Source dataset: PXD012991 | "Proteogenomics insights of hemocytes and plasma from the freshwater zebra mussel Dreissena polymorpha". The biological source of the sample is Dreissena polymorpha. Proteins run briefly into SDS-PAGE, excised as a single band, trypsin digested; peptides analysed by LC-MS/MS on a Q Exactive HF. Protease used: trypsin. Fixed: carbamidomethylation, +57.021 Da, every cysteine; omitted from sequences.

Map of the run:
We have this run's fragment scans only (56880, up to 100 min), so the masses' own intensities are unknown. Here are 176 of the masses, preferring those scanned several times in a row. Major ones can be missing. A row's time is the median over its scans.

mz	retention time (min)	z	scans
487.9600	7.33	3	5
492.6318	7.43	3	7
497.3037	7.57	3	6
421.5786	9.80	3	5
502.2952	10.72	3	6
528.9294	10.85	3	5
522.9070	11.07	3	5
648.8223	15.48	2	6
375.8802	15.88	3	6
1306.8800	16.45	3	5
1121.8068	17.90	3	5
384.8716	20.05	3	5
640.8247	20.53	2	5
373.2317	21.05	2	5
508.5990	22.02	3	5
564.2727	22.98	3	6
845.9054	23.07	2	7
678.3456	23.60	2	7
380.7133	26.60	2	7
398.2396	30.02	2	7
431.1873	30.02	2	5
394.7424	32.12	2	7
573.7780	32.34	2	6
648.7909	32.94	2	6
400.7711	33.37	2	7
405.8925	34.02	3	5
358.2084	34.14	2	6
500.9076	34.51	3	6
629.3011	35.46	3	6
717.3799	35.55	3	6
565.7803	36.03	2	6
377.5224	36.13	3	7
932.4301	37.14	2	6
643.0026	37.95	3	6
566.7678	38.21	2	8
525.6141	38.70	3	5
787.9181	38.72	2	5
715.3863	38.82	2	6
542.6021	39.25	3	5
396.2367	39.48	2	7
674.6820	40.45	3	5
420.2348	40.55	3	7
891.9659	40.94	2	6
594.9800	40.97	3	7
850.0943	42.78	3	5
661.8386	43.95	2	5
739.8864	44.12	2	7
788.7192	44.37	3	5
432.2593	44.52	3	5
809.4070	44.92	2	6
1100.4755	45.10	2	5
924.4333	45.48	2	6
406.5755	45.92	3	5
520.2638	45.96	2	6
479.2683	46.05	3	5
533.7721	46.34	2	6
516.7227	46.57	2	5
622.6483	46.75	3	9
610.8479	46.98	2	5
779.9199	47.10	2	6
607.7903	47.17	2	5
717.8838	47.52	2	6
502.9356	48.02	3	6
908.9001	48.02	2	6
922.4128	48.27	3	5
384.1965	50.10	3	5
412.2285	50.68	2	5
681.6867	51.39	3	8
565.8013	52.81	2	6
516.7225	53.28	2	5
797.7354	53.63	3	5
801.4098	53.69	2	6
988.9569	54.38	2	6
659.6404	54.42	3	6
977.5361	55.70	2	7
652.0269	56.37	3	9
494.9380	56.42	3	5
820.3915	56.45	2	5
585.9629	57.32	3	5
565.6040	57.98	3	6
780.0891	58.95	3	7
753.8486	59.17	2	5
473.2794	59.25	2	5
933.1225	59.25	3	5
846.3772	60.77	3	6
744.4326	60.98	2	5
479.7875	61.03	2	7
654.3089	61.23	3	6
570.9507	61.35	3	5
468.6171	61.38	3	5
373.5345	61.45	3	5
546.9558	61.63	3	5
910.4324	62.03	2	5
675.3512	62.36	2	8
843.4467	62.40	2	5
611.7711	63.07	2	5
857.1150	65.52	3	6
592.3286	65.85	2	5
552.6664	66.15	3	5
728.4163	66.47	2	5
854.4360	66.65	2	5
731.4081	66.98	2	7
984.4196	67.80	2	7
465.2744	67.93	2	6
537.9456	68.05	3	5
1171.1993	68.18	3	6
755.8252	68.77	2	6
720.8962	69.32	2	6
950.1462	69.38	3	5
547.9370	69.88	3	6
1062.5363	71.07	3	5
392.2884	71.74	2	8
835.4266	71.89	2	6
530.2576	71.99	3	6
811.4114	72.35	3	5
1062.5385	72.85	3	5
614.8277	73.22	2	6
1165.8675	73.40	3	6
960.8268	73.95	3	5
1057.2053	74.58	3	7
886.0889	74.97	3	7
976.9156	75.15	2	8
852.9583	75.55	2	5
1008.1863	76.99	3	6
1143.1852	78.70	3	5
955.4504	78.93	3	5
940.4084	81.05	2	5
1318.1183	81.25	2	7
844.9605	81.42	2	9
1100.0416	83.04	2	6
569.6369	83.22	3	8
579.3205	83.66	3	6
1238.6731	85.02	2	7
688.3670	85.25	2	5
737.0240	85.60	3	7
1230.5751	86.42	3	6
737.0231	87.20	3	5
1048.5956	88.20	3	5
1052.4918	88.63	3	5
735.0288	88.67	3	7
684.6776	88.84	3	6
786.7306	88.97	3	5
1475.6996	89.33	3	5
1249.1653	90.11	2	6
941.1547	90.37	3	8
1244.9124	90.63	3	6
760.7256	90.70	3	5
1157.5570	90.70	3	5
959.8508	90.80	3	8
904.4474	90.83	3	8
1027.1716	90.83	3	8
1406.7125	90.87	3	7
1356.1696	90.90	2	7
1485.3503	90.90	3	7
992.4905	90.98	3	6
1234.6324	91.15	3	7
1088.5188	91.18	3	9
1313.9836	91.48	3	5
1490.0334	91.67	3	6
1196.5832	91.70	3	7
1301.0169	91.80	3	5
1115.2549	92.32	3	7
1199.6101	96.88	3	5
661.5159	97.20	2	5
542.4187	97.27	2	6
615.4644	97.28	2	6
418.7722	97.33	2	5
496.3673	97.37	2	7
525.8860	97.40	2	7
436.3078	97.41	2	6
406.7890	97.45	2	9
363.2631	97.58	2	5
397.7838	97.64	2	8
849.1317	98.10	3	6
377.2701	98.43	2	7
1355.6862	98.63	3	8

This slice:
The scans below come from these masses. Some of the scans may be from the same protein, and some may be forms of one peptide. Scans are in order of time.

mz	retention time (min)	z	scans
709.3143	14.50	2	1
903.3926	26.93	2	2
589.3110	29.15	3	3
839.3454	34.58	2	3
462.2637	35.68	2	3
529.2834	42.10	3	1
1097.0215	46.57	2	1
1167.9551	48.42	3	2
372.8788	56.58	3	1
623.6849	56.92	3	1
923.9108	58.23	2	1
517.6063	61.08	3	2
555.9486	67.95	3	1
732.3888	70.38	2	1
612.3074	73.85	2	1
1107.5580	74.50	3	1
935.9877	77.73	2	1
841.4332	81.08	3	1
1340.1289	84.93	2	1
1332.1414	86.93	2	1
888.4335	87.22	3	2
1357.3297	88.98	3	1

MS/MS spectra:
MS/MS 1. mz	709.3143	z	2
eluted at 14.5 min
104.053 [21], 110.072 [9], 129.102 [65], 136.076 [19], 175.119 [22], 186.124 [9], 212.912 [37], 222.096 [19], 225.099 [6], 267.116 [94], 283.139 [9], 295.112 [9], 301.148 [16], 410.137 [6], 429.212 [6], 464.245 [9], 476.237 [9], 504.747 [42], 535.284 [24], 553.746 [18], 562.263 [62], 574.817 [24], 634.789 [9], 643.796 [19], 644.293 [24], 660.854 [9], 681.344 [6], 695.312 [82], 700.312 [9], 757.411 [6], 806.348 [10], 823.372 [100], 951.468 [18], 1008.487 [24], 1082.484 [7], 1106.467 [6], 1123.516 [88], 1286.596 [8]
Best hit: MYN(deam)GKQCASTTR
Chance of being right: 0.99
Source protein: Cellulase (DPMN_050895, A0A9D4HNF6)
Assigned peaks:
104.053	Imm-M
136.076	Imm-Y
175.119	y1
186.124	internal GK
267.116	a2
295.112	b2
301.148	internal N(deam)GK
410.137	b3
429.212	internal N(deam)GKQ
464.245	y4
476.237	y8^2
504.747	y9^2
535.284	y5
553.746	y10-NH3^2
562.263	y10^2
634.789	y11-H2O^2
643.796	y11^2
644.293	y11^2+i
695.312	y6
700.312	parent-H2O^2
806.348	y7-NH3
823.372	y7
951.468	y8
1008.487	y9
1123.516	y10
1286.596	y11

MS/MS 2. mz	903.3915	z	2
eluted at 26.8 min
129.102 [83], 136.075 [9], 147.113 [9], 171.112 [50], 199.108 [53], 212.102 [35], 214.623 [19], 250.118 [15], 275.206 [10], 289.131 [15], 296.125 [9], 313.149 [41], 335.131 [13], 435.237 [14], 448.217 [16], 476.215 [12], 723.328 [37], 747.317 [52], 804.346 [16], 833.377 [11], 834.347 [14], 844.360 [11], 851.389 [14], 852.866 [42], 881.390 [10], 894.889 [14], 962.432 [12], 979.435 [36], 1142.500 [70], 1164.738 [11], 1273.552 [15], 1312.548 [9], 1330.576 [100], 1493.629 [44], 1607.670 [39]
Best hit: TPNYGMYQQCQCKK
Chance of being right: 0.99
Source protein: Cellulase (DPMN_050895, A0A9D4HNF6)
Assigned peaks:
129.102	y1-H2O
136.075	Imm-Y
147.113	y1
171.112	a2
199.108	b2
212.102	internal PN
275.206	y2
289.131	internal CK
296.125	b3-NH3
313.149	b3
435.237	y3
448.217	a4
476.215	b4
723.328	y5
747.317	y11^2
804.346	y12^2
834.347	y6-NH3
844.360	y13-NH3^2
851.389	y6
852.866	y13^2
894.889	parent-NH3^2
962.432	y7-NH3
979.435	y7
1142.500	y8
1273.552	y9
1330.576	y10
1493.629	y11
1607.670	y12

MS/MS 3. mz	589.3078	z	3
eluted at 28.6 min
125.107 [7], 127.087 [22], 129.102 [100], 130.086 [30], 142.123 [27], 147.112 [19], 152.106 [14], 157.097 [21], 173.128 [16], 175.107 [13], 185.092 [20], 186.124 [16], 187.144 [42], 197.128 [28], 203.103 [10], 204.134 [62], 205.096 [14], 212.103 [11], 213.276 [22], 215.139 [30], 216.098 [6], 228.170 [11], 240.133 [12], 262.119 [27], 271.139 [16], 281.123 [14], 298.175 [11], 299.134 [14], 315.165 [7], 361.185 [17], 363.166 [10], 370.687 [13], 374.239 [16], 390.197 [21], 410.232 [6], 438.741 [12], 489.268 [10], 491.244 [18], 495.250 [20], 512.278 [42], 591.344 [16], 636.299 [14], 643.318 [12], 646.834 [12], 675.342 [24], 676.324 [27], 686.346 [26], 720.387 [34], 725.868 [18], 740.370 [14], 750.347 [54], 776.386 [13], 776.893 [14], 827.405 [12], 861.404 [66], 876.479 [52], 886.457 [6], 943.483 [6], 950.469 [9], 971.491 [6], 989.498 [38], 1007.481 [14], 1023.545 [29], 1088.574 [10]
Best hit: LTTTGGFVKGQGGATGEGK
Chance of being right: 0.99
Source protein: Cellulase (DPMN_050895, A0A9D4HNF6)
Assigned peaks:
129.102	y1-H2O
130.086	y1-NH3
147.112	y1
186.124	y2-H2O
187.144	a2
197.128	b2-H2O
204.134	y2
215.139	b2
216.098	internal TGG
262.119	internal GGF
298.175	b3-H2O
315.165	y3-H2O
361.185	internal GGFV
363.166	internal TGGF
390.197	y4
491.244	y5
495.250	y11^2
646.834	y14^2
675.342	y15^2
676.324	y8
725.868	y16^2
776.386	y17^2
776.893	y17^2+i
861.404	y10
971.491	y11-H2O
989.498	y11
1088.574	y12

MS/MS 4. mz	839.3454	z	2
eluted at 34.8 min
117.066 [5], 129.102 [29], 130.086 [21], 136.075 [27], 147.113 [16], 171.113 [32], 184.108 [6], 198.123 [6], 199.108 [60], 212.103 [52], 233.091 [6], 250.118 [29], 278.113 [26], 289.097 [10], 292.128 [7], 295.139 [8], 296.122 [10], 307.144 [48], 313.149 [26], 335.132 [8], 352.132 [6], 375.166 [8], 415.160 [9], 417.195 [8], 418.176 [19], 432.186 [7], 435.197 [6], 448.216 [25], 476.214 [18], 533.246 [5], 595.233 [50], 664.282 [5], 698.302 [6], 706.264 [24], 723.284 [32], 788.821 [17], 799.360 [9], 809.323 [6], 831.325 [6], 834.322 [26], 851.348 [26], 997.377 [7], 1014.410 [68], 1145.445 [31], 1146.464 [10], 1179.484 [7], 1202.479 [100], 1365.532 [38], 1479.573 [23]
Compared with scan 2, the neutral mass is about 128.09 Da lighter. Recurring here: scan 2's b2, b3, b4 and y1. Shifted by that mass: scan 2's y3 to 307.144 (y2 here), y5 to 595.233 (y4 here), y6 to 723.284 (y5 here), y7 to 851.348 (y6 here), y8 to 1014.410 (y7 here).
Best hit: TPNYGMYQQCQCK
Chance of being right: 0.99
Source protein: Cellulase (DPMN_050895, A0A9D4HNF6)
Assigned peaks:
129.102	y1-H2O
130.086	y1-NH3
136.075	Imm-Y
147.113	y1
171.113	a2
184.108	internal PN-CO
199.108	b2
212.103	internal PN
250.118	internal NY-CO
278.113	internal NY
289.097	internal QC
292.128	internal YQ
295.139	b3-H2O
296.122	b3-NH3
307.144	y2
313.149	b3
335.132	internal NYG
352.132	internal YGM
375.166	internal PNY
418.176	y3-NH3
432.186	internal PNYG
435.197	y3
448.216	a4
476.214	b4
595.233	y4
664.282	b6
706.264	y5-NH3
723.284	y5
788.821	y12^2
809.323	b7-H2O
834.322	y6-NH3
851.348	y6
997.377	y7-NH3
1014.410	y7
1145.445	y8
1202.479	y9
1365.532	y10
1479.573	y11

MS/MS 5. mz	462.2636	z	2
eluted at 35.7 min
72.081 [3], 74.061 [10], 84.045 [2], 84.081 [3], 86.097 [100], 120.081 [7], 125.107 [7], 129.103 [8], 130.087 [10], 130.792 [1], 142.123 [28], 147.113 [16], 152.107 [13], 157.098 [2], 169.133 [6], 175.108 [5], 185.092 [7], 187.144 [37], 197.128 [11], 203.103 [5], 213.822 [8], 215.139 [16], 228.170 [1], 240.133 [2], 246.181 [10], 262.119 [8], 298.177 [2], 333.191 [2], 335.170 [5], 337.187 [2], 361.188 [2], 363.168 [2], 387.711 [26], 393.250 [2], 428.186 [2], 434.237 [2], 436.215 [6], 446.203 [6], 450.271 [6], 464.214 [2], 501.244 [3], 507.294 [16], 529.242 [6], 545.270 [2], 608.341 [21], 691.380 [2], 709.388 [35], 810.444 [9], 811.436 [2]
Relative to scan 3, this peptide measures about 842.39 Da lighter. Recurring here: scan 3's b2 and y1. Moved by the same mass: that scan's y12 to 246.181 (y2 here).
Best hit: LTTTGGFVK
Chance of being right: 0.99
Source protein: Cellulase (DPMN_050895, A0A9D4HNF6)
Assigned peaks:
72.081	Imm-V
74.061	Imm-T
84.081	Imm-K-NH3
86.097	Imm-L/I
120.081	Imm-F
129.103	y1-H2O
130.087	y1-NH3
147.113	y1
175.108	internal TT-CO
185.092	internal TT-H2O
187.144	a2
197.128	b2-H2O
203.103	internal TT
215.139	b2
228.170	y2-H2O
246.181	y2
262.119	internal GGF
298.177	b3-H2O
361.188	internal GGFV
363.168	internal TGGF
393.250	y3
450.271	y4
507.294	y5
608.341	y6
691.380	y7-H2O
709.388	y7

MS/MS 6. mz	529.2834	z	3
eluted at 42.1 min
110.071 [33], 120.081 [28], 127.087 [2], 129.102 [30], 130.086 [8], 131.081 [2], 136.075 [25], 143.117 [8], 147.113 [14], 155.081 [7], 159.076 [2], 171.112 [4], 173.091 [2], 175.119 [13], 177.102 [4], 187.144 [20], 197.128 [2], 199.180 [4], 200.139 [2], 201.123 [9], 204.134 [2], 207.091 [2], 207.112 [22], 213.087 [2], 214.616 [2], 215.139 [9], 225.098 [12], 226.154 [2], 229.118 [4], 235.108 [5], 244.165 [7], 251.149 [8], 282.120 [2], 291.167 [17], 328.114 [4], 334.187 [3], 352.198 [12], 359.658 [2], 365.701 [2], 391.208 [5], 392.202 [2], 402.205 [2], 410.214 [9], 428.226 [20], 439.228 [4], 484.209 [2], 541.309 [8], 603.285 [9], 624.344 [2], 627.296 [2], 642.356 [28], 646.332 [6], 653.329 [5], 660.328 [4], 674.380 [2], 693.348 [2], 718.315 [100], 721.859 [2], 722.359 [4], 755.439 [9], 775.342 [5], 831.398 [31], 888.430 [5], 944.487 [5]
Best hit: AYRPDDIITLHSGK
Chance of being right: 0.99
Source protein: Cytosol aminopeptidase domain-containing protein (DPMN_170265, A0A9D4DXI0)
Assigned peaks:
110.071	Imm-H
129.102	y1-H2O
130.086	y1-NH3
136.075	Imm-Y
147.113	y1
187.144	internal IT-CO
197.128	internal IT-H2O
201.123	internal DI-CO
204.134	y2
207.112	a2
213.087	internal PD
214.616	y4^2
215.139	internal IT
225.098	internal HS
229.118	internal DI
235.108	b2
251.149	internal LH
282.120	internal HSG
291.167	y3
328.114	internal PDD
334.187	internal TLH-H2O
352.198	internal TLH
359.658	b6^2
391.208	b3
410.214	y4-H2O
428.226	y4
439.228	internal TLHS
541.309	y5
603.285	b5
624.344	y6-H2O
642.356	y6
718.315	b6
755.439	y7
831.398	b7
944.487	b8

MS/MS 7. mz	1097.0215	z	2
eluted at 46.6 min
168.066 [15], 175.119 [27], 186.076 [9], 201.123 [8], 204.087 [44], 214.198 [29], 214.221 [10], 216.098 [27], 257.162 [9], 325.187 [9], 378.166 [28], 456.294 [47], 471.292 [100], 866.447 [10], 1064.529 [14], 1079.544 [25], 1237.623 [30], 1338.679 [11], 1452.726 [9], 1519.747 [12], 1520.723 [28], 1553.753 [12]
Best hit: VYDFNTNTGTNVGTHDAPIR via the M+1 peak
Chance of being right: 0.80
Alternatives: VYDFN(deam)TNTGTNVGTHDAPIR, 0.10
The 1 Da shift has two readings: isotope or deamidation.
Source protein: Mitotic checkpoint protein BUB3 (DPMN_098145, A0A9D4LBI8)
Assigned peaks (top candidate):
175.119	y1
378.166	b3
456.294	y4
866.447	y8
1079.544	y10
1237.623	y12
1338.679	y13
1452.726	y14
1553.753	y15

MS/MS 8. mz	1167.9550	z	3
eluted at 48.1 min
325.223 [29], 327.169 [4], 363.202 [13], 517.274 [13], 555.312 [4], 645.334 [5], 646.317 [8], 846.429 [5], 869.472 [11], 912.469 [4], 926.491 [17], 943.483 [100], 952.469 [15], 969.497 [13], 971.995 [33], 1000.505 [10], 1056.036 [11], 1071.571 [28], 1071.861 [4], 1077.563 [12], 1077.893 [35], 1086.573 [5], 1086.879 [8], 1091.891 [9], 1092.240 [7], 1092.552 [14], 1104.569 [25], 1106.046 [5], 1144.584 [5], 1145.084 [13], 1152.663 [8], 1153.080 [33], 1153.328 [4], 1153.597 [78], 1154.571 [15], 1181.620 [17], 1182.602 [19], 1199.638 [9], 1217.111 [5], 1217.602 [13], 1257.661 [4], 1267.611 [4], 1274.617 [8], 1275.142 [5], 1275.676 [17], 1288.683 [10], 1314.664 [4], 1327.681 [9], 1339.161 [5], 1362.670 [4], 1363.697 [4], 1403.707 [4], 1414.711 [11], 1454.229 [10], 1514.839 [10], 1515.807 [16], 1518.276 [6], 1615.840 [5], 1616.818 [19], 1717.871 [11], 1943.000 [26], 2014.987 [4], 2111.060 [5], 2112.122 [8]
Best hit: unknown

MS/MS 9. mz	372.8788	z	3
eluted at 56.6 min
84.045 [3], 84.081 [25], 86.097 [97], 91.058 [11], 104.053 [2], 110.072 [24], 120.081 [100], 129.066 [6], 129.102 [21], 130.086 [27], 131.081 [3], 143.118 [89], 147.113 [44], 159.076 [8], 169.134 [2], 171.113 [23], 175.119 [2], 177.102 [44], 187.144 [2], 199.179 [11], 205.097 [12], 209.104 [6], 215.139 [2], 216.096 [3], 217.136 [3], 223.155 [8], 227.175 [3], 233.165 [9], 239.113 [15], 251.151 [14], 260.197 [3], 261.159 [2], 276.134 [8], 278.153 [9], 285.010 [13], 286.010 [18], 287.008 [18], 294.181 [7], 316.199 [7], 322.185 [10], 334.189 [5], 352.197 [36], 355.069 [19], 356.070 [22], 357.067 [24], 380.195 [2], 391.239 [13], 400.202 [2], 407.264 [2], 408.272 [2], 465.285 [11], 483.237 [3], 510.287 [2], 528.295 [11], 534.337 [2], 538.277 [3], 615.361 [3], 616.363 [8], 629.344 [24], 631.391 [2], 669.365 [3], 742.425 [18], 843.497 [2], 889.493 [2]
Best hit: VAGFLTHLMK
Chance of being right: 0.99
Source protein: Small ribosomal subunit protein eS17 (DPMN_113043, A0A9D4QQB1)
Assigned peaks:
84.081	Imm-K-NH3
86.097	Imm-L/I
104.053	Imm-M
110.072	Imm-H
120.081	Imm-F
129.066	internal AG
129.102	y1-H2O
130.086	y1-NH3
143.118	a2
147.113	y1
171.113	b2
177.102	internal GF-CO
187.144	internal LT-CO
205.097	internal GF
215.139	internal LT
223.155	internal HL-CO
233.165	internal FL-CO
239.113	internal TH
251.151	internal HL
261.159	internal FL
276.134	internal AGF
278.153	y2
334.189	internal LTH-H2O
352.197	internal LTH
391.239	y3
465.285	internal LTHL
483.237	internal THLM
510.287	y4-H2O
528.295	y4
629.344	y5
742.425	y6
889.493	y7

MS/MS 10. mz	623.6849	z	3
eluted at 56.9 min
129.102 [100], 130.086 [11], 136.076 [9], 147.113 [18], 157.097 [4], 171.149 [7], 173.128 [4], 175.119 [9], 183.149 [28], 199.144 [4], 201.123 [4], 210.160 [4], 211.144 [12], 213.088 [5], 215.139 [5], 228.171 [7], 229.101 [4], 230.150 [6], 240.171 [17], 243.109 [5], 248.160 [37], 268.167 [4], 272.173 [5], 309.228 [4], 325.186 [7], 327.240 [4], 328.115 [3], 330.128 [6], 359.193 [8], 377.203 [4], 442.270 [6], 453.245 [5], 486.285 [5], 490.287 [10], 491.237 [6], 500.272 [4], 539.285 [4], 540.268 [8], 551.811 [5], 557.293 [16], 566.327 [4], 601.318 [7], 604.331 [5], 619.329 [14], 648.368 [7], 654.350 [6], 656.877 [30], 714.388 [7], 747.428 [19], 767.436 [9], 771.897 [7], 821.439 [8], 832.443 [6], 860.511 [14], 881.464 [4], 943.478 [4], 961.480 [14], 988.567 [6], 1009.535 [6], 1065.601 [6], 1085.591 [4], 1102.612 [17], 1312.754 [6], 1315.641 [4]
Best hit: KVVDDPLNQIKELETK
Chance of being right: 0.99
Source protein: Uncharacterized protein (DPMN_104256, A0A9D4HA20)
Assigned peaks:
129.102	y1-H2O
130.086	y1-NH3
147.113	y1
171.149	internal VV-CO
199.144	internal VV
210.160	b2-H2O
211.144	b2-NH3
213.088	internal DP
228.171	b2
230.150	y2-H2O
243.109	internal NQ
248.160	y2
309.228	b3-H2O
325.186	internal PLN
327.240	b3
328.115	internal DDP
330.128	internal VDD
359.193	y3-H2O
377.203	y3
442.270	b4
453.245	internal PLNQ
490.287	y4
500.272	internal KELE
539.285	b5-H2O
540.268	b5-NH3
551.811	y9^2
557.293	b5
566.327	internal PLNQI
601.318	y5-H2O
619.329	y5
648.368	y11-NH3^2
654.350	b6
656.877	y11^2
714.388	y12^2
747.428	y6
767.436	b7
771.897	y13^2
821.439	y14^2
860.511	y7
881.464	b8
988.567	y8
1009.535	b9
1085.591	y9-NH3
1102.612	y9
1312.754	y11

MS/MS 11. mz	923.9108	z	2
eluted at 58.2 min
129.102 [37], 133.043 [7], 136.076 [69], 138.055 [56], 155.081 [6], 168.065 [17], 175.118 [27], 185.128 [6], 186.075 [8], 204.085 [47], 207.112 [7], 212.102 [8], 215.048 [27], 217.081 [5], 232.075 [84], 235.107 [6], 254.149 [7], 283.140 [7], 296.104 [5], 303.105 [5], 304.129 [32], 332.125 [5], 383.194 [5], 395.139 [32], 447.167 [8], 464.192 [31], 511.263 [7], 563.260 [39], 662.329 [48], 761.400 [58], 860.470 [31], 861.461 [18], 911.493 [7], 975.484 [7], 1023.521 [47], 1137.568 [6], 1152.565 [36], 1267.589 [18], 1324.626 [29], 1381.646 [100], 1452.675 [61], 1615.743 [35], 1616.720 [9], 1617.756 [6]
Best hit: ACYAGGDEYVVVVCER
Chance of being right: 0.99
Source protein: Cytosol aminopeptidase domain-containing protein (DPMN_170265, A0A9D4DXI0)
Assigned peaks:
133.043	Imm-C(cam)
136.076	Imm-Y
175.118	y1
207.112	internal YA-CO
232.075	b2
235.107	internal YA
395.139	b3
447.167	y3-NH3
464.192	y3
563.260	y4
662.329	y5
761.400	y6
860.470	y7
1023.521	y8
1152.565	y9
1267.589	y10
1324.626	y11
1381.646	y12
1452.675	y13
1615.743	y14

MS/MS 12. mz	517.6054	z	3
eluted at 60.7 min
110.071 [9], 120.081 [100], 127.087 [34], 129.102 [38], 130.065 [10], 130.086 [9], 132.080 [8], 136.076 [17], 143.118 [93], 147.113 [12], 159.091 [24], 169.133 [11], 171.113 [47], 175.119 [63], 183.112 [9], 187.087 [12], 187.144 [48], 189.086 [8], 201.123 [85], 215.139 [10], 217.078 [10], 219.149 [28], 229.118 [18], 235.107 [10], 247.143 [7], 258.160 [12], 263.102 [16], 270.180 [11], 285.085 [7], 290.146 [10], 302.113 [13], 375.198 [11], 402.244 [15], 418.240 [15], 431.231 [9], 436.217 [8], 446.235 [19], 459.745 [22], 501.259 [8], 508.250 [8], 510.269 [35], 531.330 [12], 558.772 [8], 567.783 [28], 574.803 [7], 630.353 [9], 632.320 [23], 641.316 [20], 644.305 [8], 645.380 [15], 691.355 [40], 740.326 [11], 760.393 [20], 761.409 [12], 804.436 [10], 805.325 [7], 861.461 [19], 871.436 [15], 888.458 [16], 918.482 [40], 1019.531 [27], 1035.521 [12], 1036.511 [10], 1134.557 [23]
Best hit: GIVFDTGGLCIKDR
Chance of being right: 0.99
Source protein: Cytosol aminopeptidase domain-containing protein (DPMN_170265, A0A9D4DXI0)
Assigned peaks:
120.081	Imm-F
143.118	a2
171.113	b2
175.119	y1
219.149	internal VF-CO
235.107	internal FD-CO
247.143	internal VF
263.102	internal FD
270.180	b3
290.146	y2
418.240	y3
431.231	y7^2
459.745	y8^2
501.259	y9-H2O^2
510.269	y9^2
531.330	y4
558.772	y10-H2O^2
567.783	y10^2
641.316	y11^2
691.355	y5
804.436	y6
861.461	y7
918.482	y8
1019.531	y9
1134.557	y10

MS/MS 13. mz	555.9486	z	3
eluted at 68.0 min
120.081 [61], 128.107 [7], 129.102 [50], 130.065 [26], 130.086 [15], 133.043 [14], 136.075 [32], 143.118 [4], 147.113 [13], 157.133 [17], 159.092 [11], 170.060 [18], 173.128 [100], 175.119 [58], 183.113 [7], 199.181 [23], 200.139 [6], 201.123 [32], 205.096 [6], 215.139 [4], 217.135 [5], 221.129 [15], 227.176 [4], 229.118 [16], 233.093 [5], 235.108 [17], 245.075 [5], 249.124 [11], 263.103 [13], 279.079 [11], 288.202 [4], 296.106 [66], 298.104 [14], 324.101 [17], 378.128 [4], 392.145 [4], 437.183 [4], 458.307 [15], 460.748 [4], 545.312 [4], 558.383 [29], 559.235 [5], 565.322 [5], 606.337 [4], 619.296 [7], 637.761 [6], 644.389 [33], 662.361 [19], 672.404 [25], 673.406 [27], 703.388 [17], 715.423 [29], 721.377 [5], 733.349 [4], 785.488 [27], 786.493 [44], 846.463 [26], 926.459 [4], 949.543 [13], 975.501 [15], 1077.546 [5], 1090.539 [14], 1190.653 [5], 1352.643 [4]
Best hit: SIIDFDEMAGGLNKR
Chance of being right: 0.99
Source protein: Signal recognition particle 54 kDa protein (DPMN_087353, A0A9D4QW16)
Assigned peaks:
120.081	Imm-F
173.128	a2
175.119	y1
183.113	b2-H2O
201.123	b2
378.128	internal DFD
392.145	internal FDE
619.296	y11^2
644.389	y6
715.423	y7
733.349	y13^2
846.463	y8
975.501	y9
1090.539	y10
1352.643	y12
Probably mixed in: CYLDVGLIR/2 at m/z 554.79, with y2 288.202, b2 324.101, b3 437.183, y4 458.307, y6 672.404, y7 785.488

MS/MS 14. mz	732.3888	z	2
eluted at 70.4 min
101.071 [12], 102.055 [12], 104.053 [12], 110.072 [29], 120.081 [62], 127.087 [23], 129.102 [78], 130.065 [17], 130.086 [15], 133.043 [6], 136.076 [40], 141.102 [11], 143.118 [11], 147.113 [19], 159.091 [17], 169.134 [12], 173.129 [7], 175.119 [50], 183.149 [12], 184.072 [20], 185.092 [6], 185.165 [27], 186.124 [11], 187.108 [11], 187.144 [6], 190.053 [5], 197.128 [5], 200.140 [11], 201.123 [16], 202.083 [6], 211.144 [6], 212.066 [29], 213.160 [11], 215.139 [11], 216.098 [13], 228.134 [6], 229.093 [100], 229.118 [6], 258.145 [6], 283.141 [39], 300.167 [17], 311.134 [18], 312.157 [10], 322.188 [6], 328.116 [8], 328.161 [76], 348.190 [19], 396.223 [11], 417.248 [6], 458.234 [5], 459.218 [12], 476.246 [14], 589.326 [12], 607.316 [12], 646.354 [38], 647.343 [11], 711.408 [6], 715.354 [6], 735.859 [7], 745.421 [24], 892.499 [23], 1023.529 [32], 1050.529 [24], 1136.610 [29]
Best hit: NNVIMFVGLQGSGK
Chance of being right: 0.99
Source protein: Signal recognition particle 54 kDa protein (DPMN_087353, A0A9D4QW16)
Assigned peaks:
101.071	Imm-Q
104.053	Imm-M
120.081	Imm-F
129.102	y1-H2O
130.086	y1-NH3
147.113	y1
184.072	internal GSG-H2O
185.165	internal VI-CO
186.124	y2-H2O
187.108	y2-NH3
202.083	internal GSG
212.066	b2-NH3
213.160	internal VI
229.093	b2
300.167	a3
311.134	b3-NH3
328.161	b3
348.190	y4
417.248	internal FVGL
458.234	y5-H2O
459.218	y5-NH3
476.246	y5
589.326	y6
646.354	y7
745.421	y8
892.499	y9
1023.529	y10
1136.610	y11

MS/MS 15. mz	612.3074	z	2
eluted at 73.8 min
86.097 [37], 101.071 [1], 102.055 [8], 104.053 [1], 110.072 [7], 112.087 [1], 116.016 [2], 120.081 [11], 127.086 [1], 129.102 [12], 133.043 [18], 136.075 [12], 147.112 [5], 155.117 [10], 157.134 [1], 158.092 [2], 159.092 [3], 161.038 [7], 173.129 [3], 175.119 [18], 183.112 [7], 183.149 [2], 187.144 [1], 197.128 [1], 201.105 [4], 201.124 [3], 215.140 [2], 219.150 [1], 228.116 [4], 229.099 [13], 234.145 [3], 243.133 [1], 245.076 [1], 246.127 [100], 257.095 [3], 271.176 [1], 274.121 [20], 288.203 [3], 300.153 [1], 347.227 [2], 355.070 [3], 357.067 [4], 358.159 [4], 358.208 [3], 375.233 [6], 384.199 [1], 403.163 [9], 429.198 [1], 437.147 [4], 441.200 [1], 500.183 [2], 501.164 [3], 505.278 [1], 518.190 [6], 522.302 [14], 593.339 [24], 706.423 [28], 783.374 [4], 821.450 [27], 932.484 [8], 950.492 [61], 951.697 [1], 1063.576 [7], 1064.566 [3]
Best hit: CLEDLAFSIR
Chance of being right: 0.99
Source protein: Cytosol aminopeptidase domain-containing protein (DPMN_170265, A0A9D4DXI0)
Assigned peaks:
86.097	Imm-L/I
102.055	Imm-E
112.087	Imm-R-NH3
120.081	Imm-F
133.043	a1
158.092	y1-NH3
173.129	internal SI-CO
175.119	y1
183.112	internal SI-H2O
201.124	internal SI
215.140	internal LE-CO
243.133	internal LE
245.076	internal ED
246.127	a2
271.176	y2-NH3
274.121	b2
288.203	y2
300.153	internal DLA
358.159	internal LED
358.208	y3-NH3
375.233	y3
403.163	b3
429.198	internal EDLA
500.183	b4-H2O
505.278	y4-NH3
518.190	b4
522.302	y4
593.339	y5
706.423	y6
821.450	y7
932.484	y8-H2O
950.492	y8
1063.576	y9

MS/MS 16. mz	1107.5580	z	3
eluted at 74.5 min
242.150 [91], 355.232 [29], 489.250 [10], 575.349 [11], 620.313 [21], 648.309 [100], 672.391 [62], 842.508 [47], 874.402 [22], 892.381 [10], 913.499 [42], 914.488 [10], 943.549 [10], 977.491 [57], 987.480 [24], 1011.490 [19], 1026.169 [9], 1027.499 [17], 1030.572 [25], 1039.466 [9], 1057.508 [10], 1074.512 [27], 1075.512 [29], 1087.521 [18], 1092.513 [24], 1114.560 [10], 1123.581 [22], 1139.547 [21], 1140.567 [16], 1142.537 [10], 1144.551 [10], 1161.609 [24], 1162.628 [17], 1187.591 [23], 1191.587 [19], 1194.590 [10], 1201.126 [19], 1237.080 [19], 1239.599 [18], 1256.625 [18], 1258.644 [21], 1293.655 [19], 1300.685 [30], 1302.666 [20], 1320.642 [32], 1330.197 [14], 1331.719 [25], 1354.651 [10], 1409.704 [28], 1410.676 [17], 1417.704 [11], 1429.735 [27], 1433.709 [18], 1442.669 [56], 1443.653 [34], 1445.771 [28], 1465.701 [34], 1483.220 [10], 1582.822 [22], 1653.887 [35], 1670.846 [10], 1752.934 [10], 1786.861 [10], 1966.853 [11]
Best hit: RDNYVPEISLLEQNDVIEVDPDTKEM(ox)LK via the M+2 peak
Chance of being right: 0.90
Source protein: Small ribosomal subunit protein eS17 (DPMN_113043, A0A9D4QQB1)
Assigned peaks:
489.250	y8^2
620.313	a5
648.309	b5
874.402	b7
913.499	y8-CH4SO
977.491	y8
987.480	b8
1057.508	b9-NH3
1074.512	b9
1075.512	y9-NH3
1092.513	y9
1114.560	y19-NH3^2
1187.591	b10
1191.587	y10
1256.625	y11-CH4SO
1300.685	b11
1320.642	y11
1429.735	b12
1433.709	y12
1786.861	b15

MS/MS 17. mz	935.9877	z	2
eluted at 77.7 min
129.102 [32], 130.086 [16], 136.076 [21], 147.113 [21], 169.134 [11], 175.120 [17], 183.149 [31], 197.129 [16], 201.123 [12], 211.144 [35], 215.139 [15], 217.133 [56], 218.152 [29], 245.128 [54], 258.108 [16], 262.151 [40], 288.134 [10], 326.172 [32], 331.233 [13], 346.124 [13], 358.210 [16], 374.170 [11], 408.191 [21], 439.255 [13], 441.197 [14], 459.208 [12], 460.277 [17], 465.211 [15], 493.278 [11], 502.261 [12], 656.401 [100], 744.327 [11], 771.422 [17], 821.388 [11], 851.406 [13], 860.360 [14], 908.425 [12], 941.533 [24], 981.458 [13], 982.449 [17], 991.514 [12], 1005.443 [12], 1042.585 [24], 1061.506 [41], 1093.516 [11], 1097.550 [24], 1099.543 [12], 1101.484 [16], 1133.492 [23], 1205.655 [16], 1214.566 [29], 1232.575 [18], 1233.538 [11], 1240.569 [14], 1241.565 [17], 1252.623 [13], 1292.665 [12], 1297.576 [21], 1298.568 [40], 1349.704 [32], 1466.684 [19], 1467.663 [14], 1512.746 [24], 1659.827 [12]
Best hit: IPFYGSYTGIDPVEIAK via the M+1 peak
Chance of being right: 0.99
Source protein: Signal recognition particle 54 kDa protein (DPMN_087353, A0A9D4QW16)
Assigned peaks:
129.102	y1-H2O
130.086	y1-NH3
136.076	Imm-Y
147.113	y1
183.149	a2
201.123	y2-NH3
211.144	b2
218.152	y2
326.172	internal IDP
331.233	y3
358.210	b3
408.191	internal PFY
439.255	internal PVEI
441.197	internal DPVE
460.277	y4
465.211	internal PFYG
656.401	y6
771.422	y7
941.533	y9
1042.585	y10
1099.543	b10
1205.655	y11
1214.566	b11
1292.665	y12
1349.704	y13
1512.746	y14
1659.827	y15

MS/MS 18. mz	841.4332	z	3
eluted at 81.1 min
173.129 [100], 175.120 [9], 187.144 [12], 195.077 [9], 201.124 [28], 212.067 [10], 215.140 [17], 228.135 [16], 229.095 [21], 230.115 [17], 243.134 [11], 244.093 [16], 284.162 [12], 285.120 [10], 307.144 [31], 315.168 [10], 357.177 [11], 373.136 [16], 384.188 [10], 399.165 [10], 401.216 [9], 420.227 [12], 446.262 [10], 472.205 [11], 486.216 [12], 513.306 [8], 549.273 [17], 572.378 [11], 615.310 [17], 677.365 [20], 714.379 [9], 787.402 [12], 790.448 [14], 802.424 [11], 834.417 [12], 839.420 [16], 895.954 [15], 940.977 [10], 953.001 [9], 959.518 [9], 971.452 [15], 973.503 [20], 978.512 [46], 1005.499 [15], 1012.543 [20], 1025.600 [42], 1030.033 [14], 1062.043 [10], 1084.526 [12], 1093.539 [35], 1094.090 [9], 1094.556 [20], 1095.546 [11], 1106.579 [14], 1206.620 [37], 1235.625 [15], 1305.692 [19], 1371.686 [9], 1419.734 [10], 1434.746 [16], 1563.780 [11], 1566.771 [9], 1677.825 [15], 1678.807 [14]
Best hit: SLNNSTIINEEVLDGMLKEICK via the M+2 peak
Chance of being right: 0.98
Source protein: Signal recognition particle 54 kDa protein (DPMN_087353, A0A9D4QW16)
Assigned peaks:
173.129	a2
187.144	internal TI-CO
201.124	b2
215.140	internal TI
228.135	internal LN
229.095	internal NN
243.134	internal EI
244.093	internal NE
307.144	y2
315.168	b3
357.177	internal INE
373.136	internal NEE
420.227	y3
472.205	internal NEEV
549.273	y4
677.365	y5
790.448	y6
839.420	y14^2
895.954	y15^2
978.512	y8
1093.539	y9
1094.556	y19-H2O^2
1206.620	y10
1305.692	y11
1434.746	y12
1563.780	y13
1677.825	y14

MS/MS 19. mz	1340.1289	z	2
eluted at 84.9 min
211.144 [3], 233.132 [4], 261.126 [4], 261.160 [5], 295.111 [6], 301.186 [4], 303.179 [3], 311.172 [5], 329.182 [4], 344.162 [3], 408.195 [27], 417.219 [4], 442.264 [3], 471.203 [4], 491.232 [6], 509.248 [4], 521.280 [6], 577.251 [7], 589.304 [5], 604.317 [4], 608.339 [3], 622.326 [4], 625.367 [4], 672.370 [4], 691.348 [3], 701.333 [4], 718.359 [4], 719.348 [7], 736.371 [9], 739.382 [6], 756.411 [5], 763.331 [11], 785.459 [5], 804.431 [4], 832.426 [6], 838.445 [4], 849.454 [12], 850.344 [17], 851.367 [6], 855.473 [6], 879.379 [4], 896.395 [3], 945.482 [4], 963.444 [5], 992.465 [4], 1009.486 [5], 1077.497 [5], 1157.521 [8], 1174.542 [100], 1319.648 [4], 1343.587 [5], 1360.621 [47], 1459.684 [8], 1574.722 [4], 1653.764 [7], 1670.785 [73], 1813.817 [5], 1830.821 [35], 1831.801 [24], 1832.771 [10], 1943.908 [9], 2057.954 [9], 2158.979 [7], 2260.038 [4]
Best hit: IFM(ox)ITNLCPNVWPNLSWCNQR
Chance of being right: 0.90
Source protein: Cellulase (DPMN_050895, A0A9D4HNF6)
Assigned peaks:
233.132	internal M(ox)I-CO
261.126	internal M(ox)I
261.160	b2
295.111	internal FM(ox)
303.179	y2
311.172	internal PNV
329.182	internal ITN
408.195	b3
417.219	y3
442.264	internal ITNL
471.203	internal CPNV
521.280	b4
577.251	y4
604.317	b5-H2O
622.326	b5
672.370	b6-CH4SO
718.359	b6-H2O
719.348	b6-NH3
736.371	b6
763.331	y5
785.459	b7-CH4SO
832.426	b7-NH3
849.454	b7
945.482	b8-CH4SO
963.444	y7
992.465	b8-NH3
1009.486	b8
1077.497	y8
1157.521	y9-NH3
1174.542	y9
1319.648	b11
1343.587	y10-NH3
1360.621	y10
1459.684	y11
1653.764	y13-NH3
1670.785	y13
1830.821	y14
1943.908	y15
2057.954	y16
2158.979	y17

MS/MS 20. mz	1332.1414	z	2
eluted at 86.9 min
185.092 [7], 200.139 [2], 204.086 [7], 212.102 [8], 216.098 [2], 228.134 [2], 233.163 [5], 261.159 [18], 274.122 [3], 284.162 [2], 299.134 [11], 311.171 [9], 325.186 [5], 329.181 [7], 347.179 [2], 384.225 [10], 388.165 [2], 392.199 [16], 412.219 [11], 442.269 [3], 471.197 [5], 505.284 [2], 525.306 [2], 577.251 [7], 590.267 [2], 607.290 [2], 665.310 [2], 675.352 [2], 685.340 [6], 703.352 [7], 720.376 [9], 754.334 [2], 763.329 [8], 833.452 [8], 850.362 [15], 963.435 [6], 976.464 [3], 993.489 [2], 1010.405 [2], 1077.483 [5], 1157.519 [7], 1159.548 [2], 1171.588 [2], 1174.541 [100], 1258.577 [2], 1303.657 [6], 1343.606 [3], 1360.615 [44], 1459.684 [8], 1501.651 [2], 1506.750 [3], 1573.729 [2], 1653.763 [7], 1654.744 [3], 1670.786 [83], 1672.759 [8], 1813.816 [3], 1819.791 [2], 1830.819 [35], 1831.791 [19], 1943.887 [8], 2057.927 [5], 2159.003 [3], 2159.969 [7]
Relative to scan 19, this peptide measures about 15.97 Da lighter. The peaks in common include that scan's y9, y10, y11, y13, y14, y15, y16 and y17. Moved by the same mass: that scan's b8 to 993.489, b11 to 1303.657.
Best hit: IFMITNLCPNVWPNLSWCNQR
Chance of being right: 0.99
Source protein: Cellulase (DPMN_050895, A0A9D4HNF6)
Assigned peaks:
200.139	internal NL-CO
212.102	internal PN
216.098	internal TN
228.134	internal NL
233.163	a2
261.159	b2
274.122	internal LC
311.171	internal PNV
325.186	internal PNL
329.181	internal ITN
388.165	internal NLC
392.199	b3
412.219	internal PNLS
442.269	internal ITNL
505.284	b4
577.251	y4
703.352	b6-NH3
720.376	b6
763.329	y5
833.452	b7
850.362	y6
963.435	y7
976.464	b8-NH3
993.489	b8
1077.483	y8
1157.519	y9-NH3
1174.541	y9
1303.657	b11
1343.606	y10-NH3
1360.615	y10
1459.684	y11
1573.729	y12
1653.763	y13-NH3
1670.786	y13
1830.819	y14
1943.887	y15
2057.927	y16
2159.003	y17

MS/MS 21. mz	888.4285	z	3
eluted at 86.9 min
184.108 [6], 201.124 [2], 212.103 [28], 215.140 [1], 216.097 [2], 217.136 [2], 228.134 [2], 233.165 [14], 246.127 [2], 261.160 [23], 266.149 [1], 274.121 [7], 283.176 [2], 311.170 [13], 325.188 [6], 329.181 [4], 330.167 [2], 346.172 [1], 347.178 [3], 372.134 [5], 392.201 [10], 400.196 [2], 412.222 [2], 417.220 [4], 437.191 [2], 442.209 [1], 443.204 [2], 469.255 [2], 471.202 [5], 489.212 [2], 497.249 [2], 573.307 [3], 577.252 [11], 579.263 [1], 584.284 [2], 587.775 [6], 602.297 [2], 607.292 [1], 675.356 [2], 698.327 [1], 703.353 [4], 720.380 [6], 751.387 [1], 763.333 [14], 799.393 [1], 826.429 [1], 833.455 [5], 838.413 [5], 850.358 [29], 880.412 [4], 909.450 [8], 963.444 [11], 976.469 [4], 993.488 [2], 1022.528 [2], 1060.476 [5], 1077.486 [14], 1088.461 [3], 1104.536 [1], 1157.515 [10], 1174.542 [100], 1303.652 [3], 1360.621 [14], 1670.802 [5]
Same neutral mass as scan 20, at another charge and at about the same time. Recurring here: that scan's y4, y5, y6, y7, y8, y9, y10 and y13.
Best hit: IFMITNLCPNVWPNLSWCNQR
Chance of being right: 0.99
Source protein: Cellulase (DPMN_050895, A0A9D4HNF6)
Assigned peaks:
184.108	internal PN-CO
201.124	internal LS
212.103	internal PN
215.140	internal IT
216.097	internal TN
228.134	internal NL
233.165	a2
261.160	b2
311.170	internal PNV
325.188	internal PNL
329.181	internal ITN
372.134	internal CPN
392.201	b3
400.196	y3-NH3
412.222	internal PNLS
417.220	y3
471.202	internal CPNV
489.212	internal TNLC
497.249	internal PNVW
577.252	y4
579.263	y9-NH3^2
587.775	y9^2
703.353	b6-NH3
720.380	b6
763.333	y5
833.455	b7
850.358	y6
963.444	y7
976.469	b8-NH3
993.488	b8
1060.476	y8-NH3
1077.486	y8
1157.515	y9-NH3
1174.542	y9
1303.652	b11
1360.621	y10
1670.802	y13
Probably mixed in: LCYVALDFEQEM(ox)QIASTSSSLEK/3 at m/z 889.08, with b2 274.121, b5 607.292, y7 751.387, y8 838.413, y9 909.450

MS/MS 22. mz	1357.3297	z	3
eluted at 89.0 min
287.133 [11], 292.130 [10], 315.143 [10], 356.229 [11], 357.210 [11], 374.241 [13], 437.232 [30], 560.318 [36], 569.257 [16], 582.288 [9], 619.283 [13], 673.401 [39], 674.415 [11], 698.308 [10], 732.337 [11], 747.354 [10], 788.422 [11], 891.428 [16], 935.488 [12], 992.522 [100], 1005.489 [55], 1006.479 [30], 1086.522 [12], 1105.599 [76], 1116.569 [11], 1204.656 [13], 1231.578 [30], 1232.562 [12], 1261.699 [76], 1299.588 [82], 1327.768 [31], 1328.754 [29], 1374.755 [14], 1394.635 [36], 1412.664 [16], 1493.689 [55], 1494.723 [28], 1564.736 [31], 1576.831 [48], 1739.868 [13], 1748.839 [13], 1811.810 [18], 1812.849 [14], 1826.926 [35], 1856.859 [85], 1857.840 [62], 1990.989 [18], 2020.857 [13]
Best hit: unknown

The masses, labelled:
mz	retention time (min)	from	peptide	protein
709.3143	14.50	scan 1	MYN(deam)GKQCASTTR	Cellulase (A0A9D4HNF6)
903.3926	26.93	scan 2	TPNYGMYQQCQCKK	Cellulase (A0A9D4HNF6)
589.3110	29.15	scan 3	LTTTGGFVKGQGGATGEGK	Cellulase (A0A9D4HNF6)
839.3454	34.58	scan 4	TPNYGMYQQCQCK	Cellulase (A0A9D4HNF6)
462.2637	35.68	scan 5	LTTTGGFVK	Cellulase (A0A9D4HNF6)
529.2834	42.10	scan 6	AYRPDDIITLHSGK	Cytosol aminopeptidase domain-containing protein (A0A9D4DXI0)
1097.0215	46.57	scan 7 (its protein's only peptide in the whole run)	VYDFNTNTGTNVGTHDAPIR via the M+1 peak (uncertain)	Mitotic checkpoint protein BUB3 (A0A9D4LBI8) (rests on one peptide)
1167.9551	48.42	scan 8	no label	-
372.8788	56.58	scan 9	VAGFLTHLMK	Small ribosomal subunit protein eS17 (A0A9D4QQB1)
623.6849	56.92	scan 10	KVVDDPLNQIKELETK	Uncharacterized protein (A0A9D4HA20)
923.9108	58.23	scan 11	ACYAGGDEYVVVVCER	Cytosol aminopeptidase domain-containing protein (A0A9D4DXI0)
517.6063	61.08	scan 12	GIVFDTGGLCIKDR	Cytosol aminopeptidase domain-containing protein (A0A9D4DXI0)
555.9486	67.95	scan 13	SIIDFDEMAGGLNKR	Signal recognition particle 54 kDa protein (A0A9D4QW16)
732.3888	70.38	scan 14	NNVIMFVGLQGSGK	Signal recognition particle 54 kDa protein (A0A9D4QW16)
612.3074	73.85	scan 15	CLEDLAFSIR	Cytosol aminopeptidase domain-containing protein (A0A9D4DXI0)
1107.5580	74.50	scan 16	RDNYVPEISLLEQNDVIEVDPDTKEM(ox)LK via the M+2 peak	Small ribosomal subunit protein eS17 (A0A9D4QQB1)
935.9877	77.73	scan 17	IPFYGSYTGIDPVEIAK via the M+1 peak	Signal recognition particle 54 kDa protein (A0A9D4QW16)
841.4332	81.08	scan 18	SLNNSTIINEEVLDGMLKEICK via the M+2 peak	Signal recognition particle 54 kDa protein (A0A9D4QW16)
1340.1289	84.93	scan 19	IFM(ox)ITNLCPNVWPNLSWCNQR	Cellulase (A0A9D4HNF6)
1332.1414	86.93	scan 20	IFMITNLCPNVWPNLSWCNQR	Cellulase (A0A9D4HNF6)
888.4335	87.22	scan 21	IFMITNLCPNVWPNLSWCNQR	Cellulase (A0A9D4HNF6)
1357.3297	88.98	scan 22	no label	-

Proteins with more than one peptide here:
- Scans 1, 2, 3, 4, 5, 19, 20 and 21: 6 peptides of Cellulase (DPMN_050895, A0A9D4HNF6). These scans cover residues 29-40, 94-112, 115-135 and 185-198 of its 206 residues.
- Scans 6, 11, 12 and 15: 4 peptides of Cytosol aminopeptidase domain-containing protein (DPMN_170265, A0A9D4DXI0). These scans cover residues 100-115, 166-175, 257-270 and 317-330 of its 503 residues.
- Scans 9 and 16: 2 peptides of Small ribosomal subunit protein eS17 (DPMN_113043, A0A9D4QQB1). These scans cover residues 50-59 and 81-108 of its 146 residues.
- Scans 13, 14, 17 and 18: 4 peptides of Signal recognition particle 54 kDa protein (DPMN_087353, A0A9D4QW16). These scans cover residues 16-37, 58-72, 101-114 and 157-173 of its 509 residues.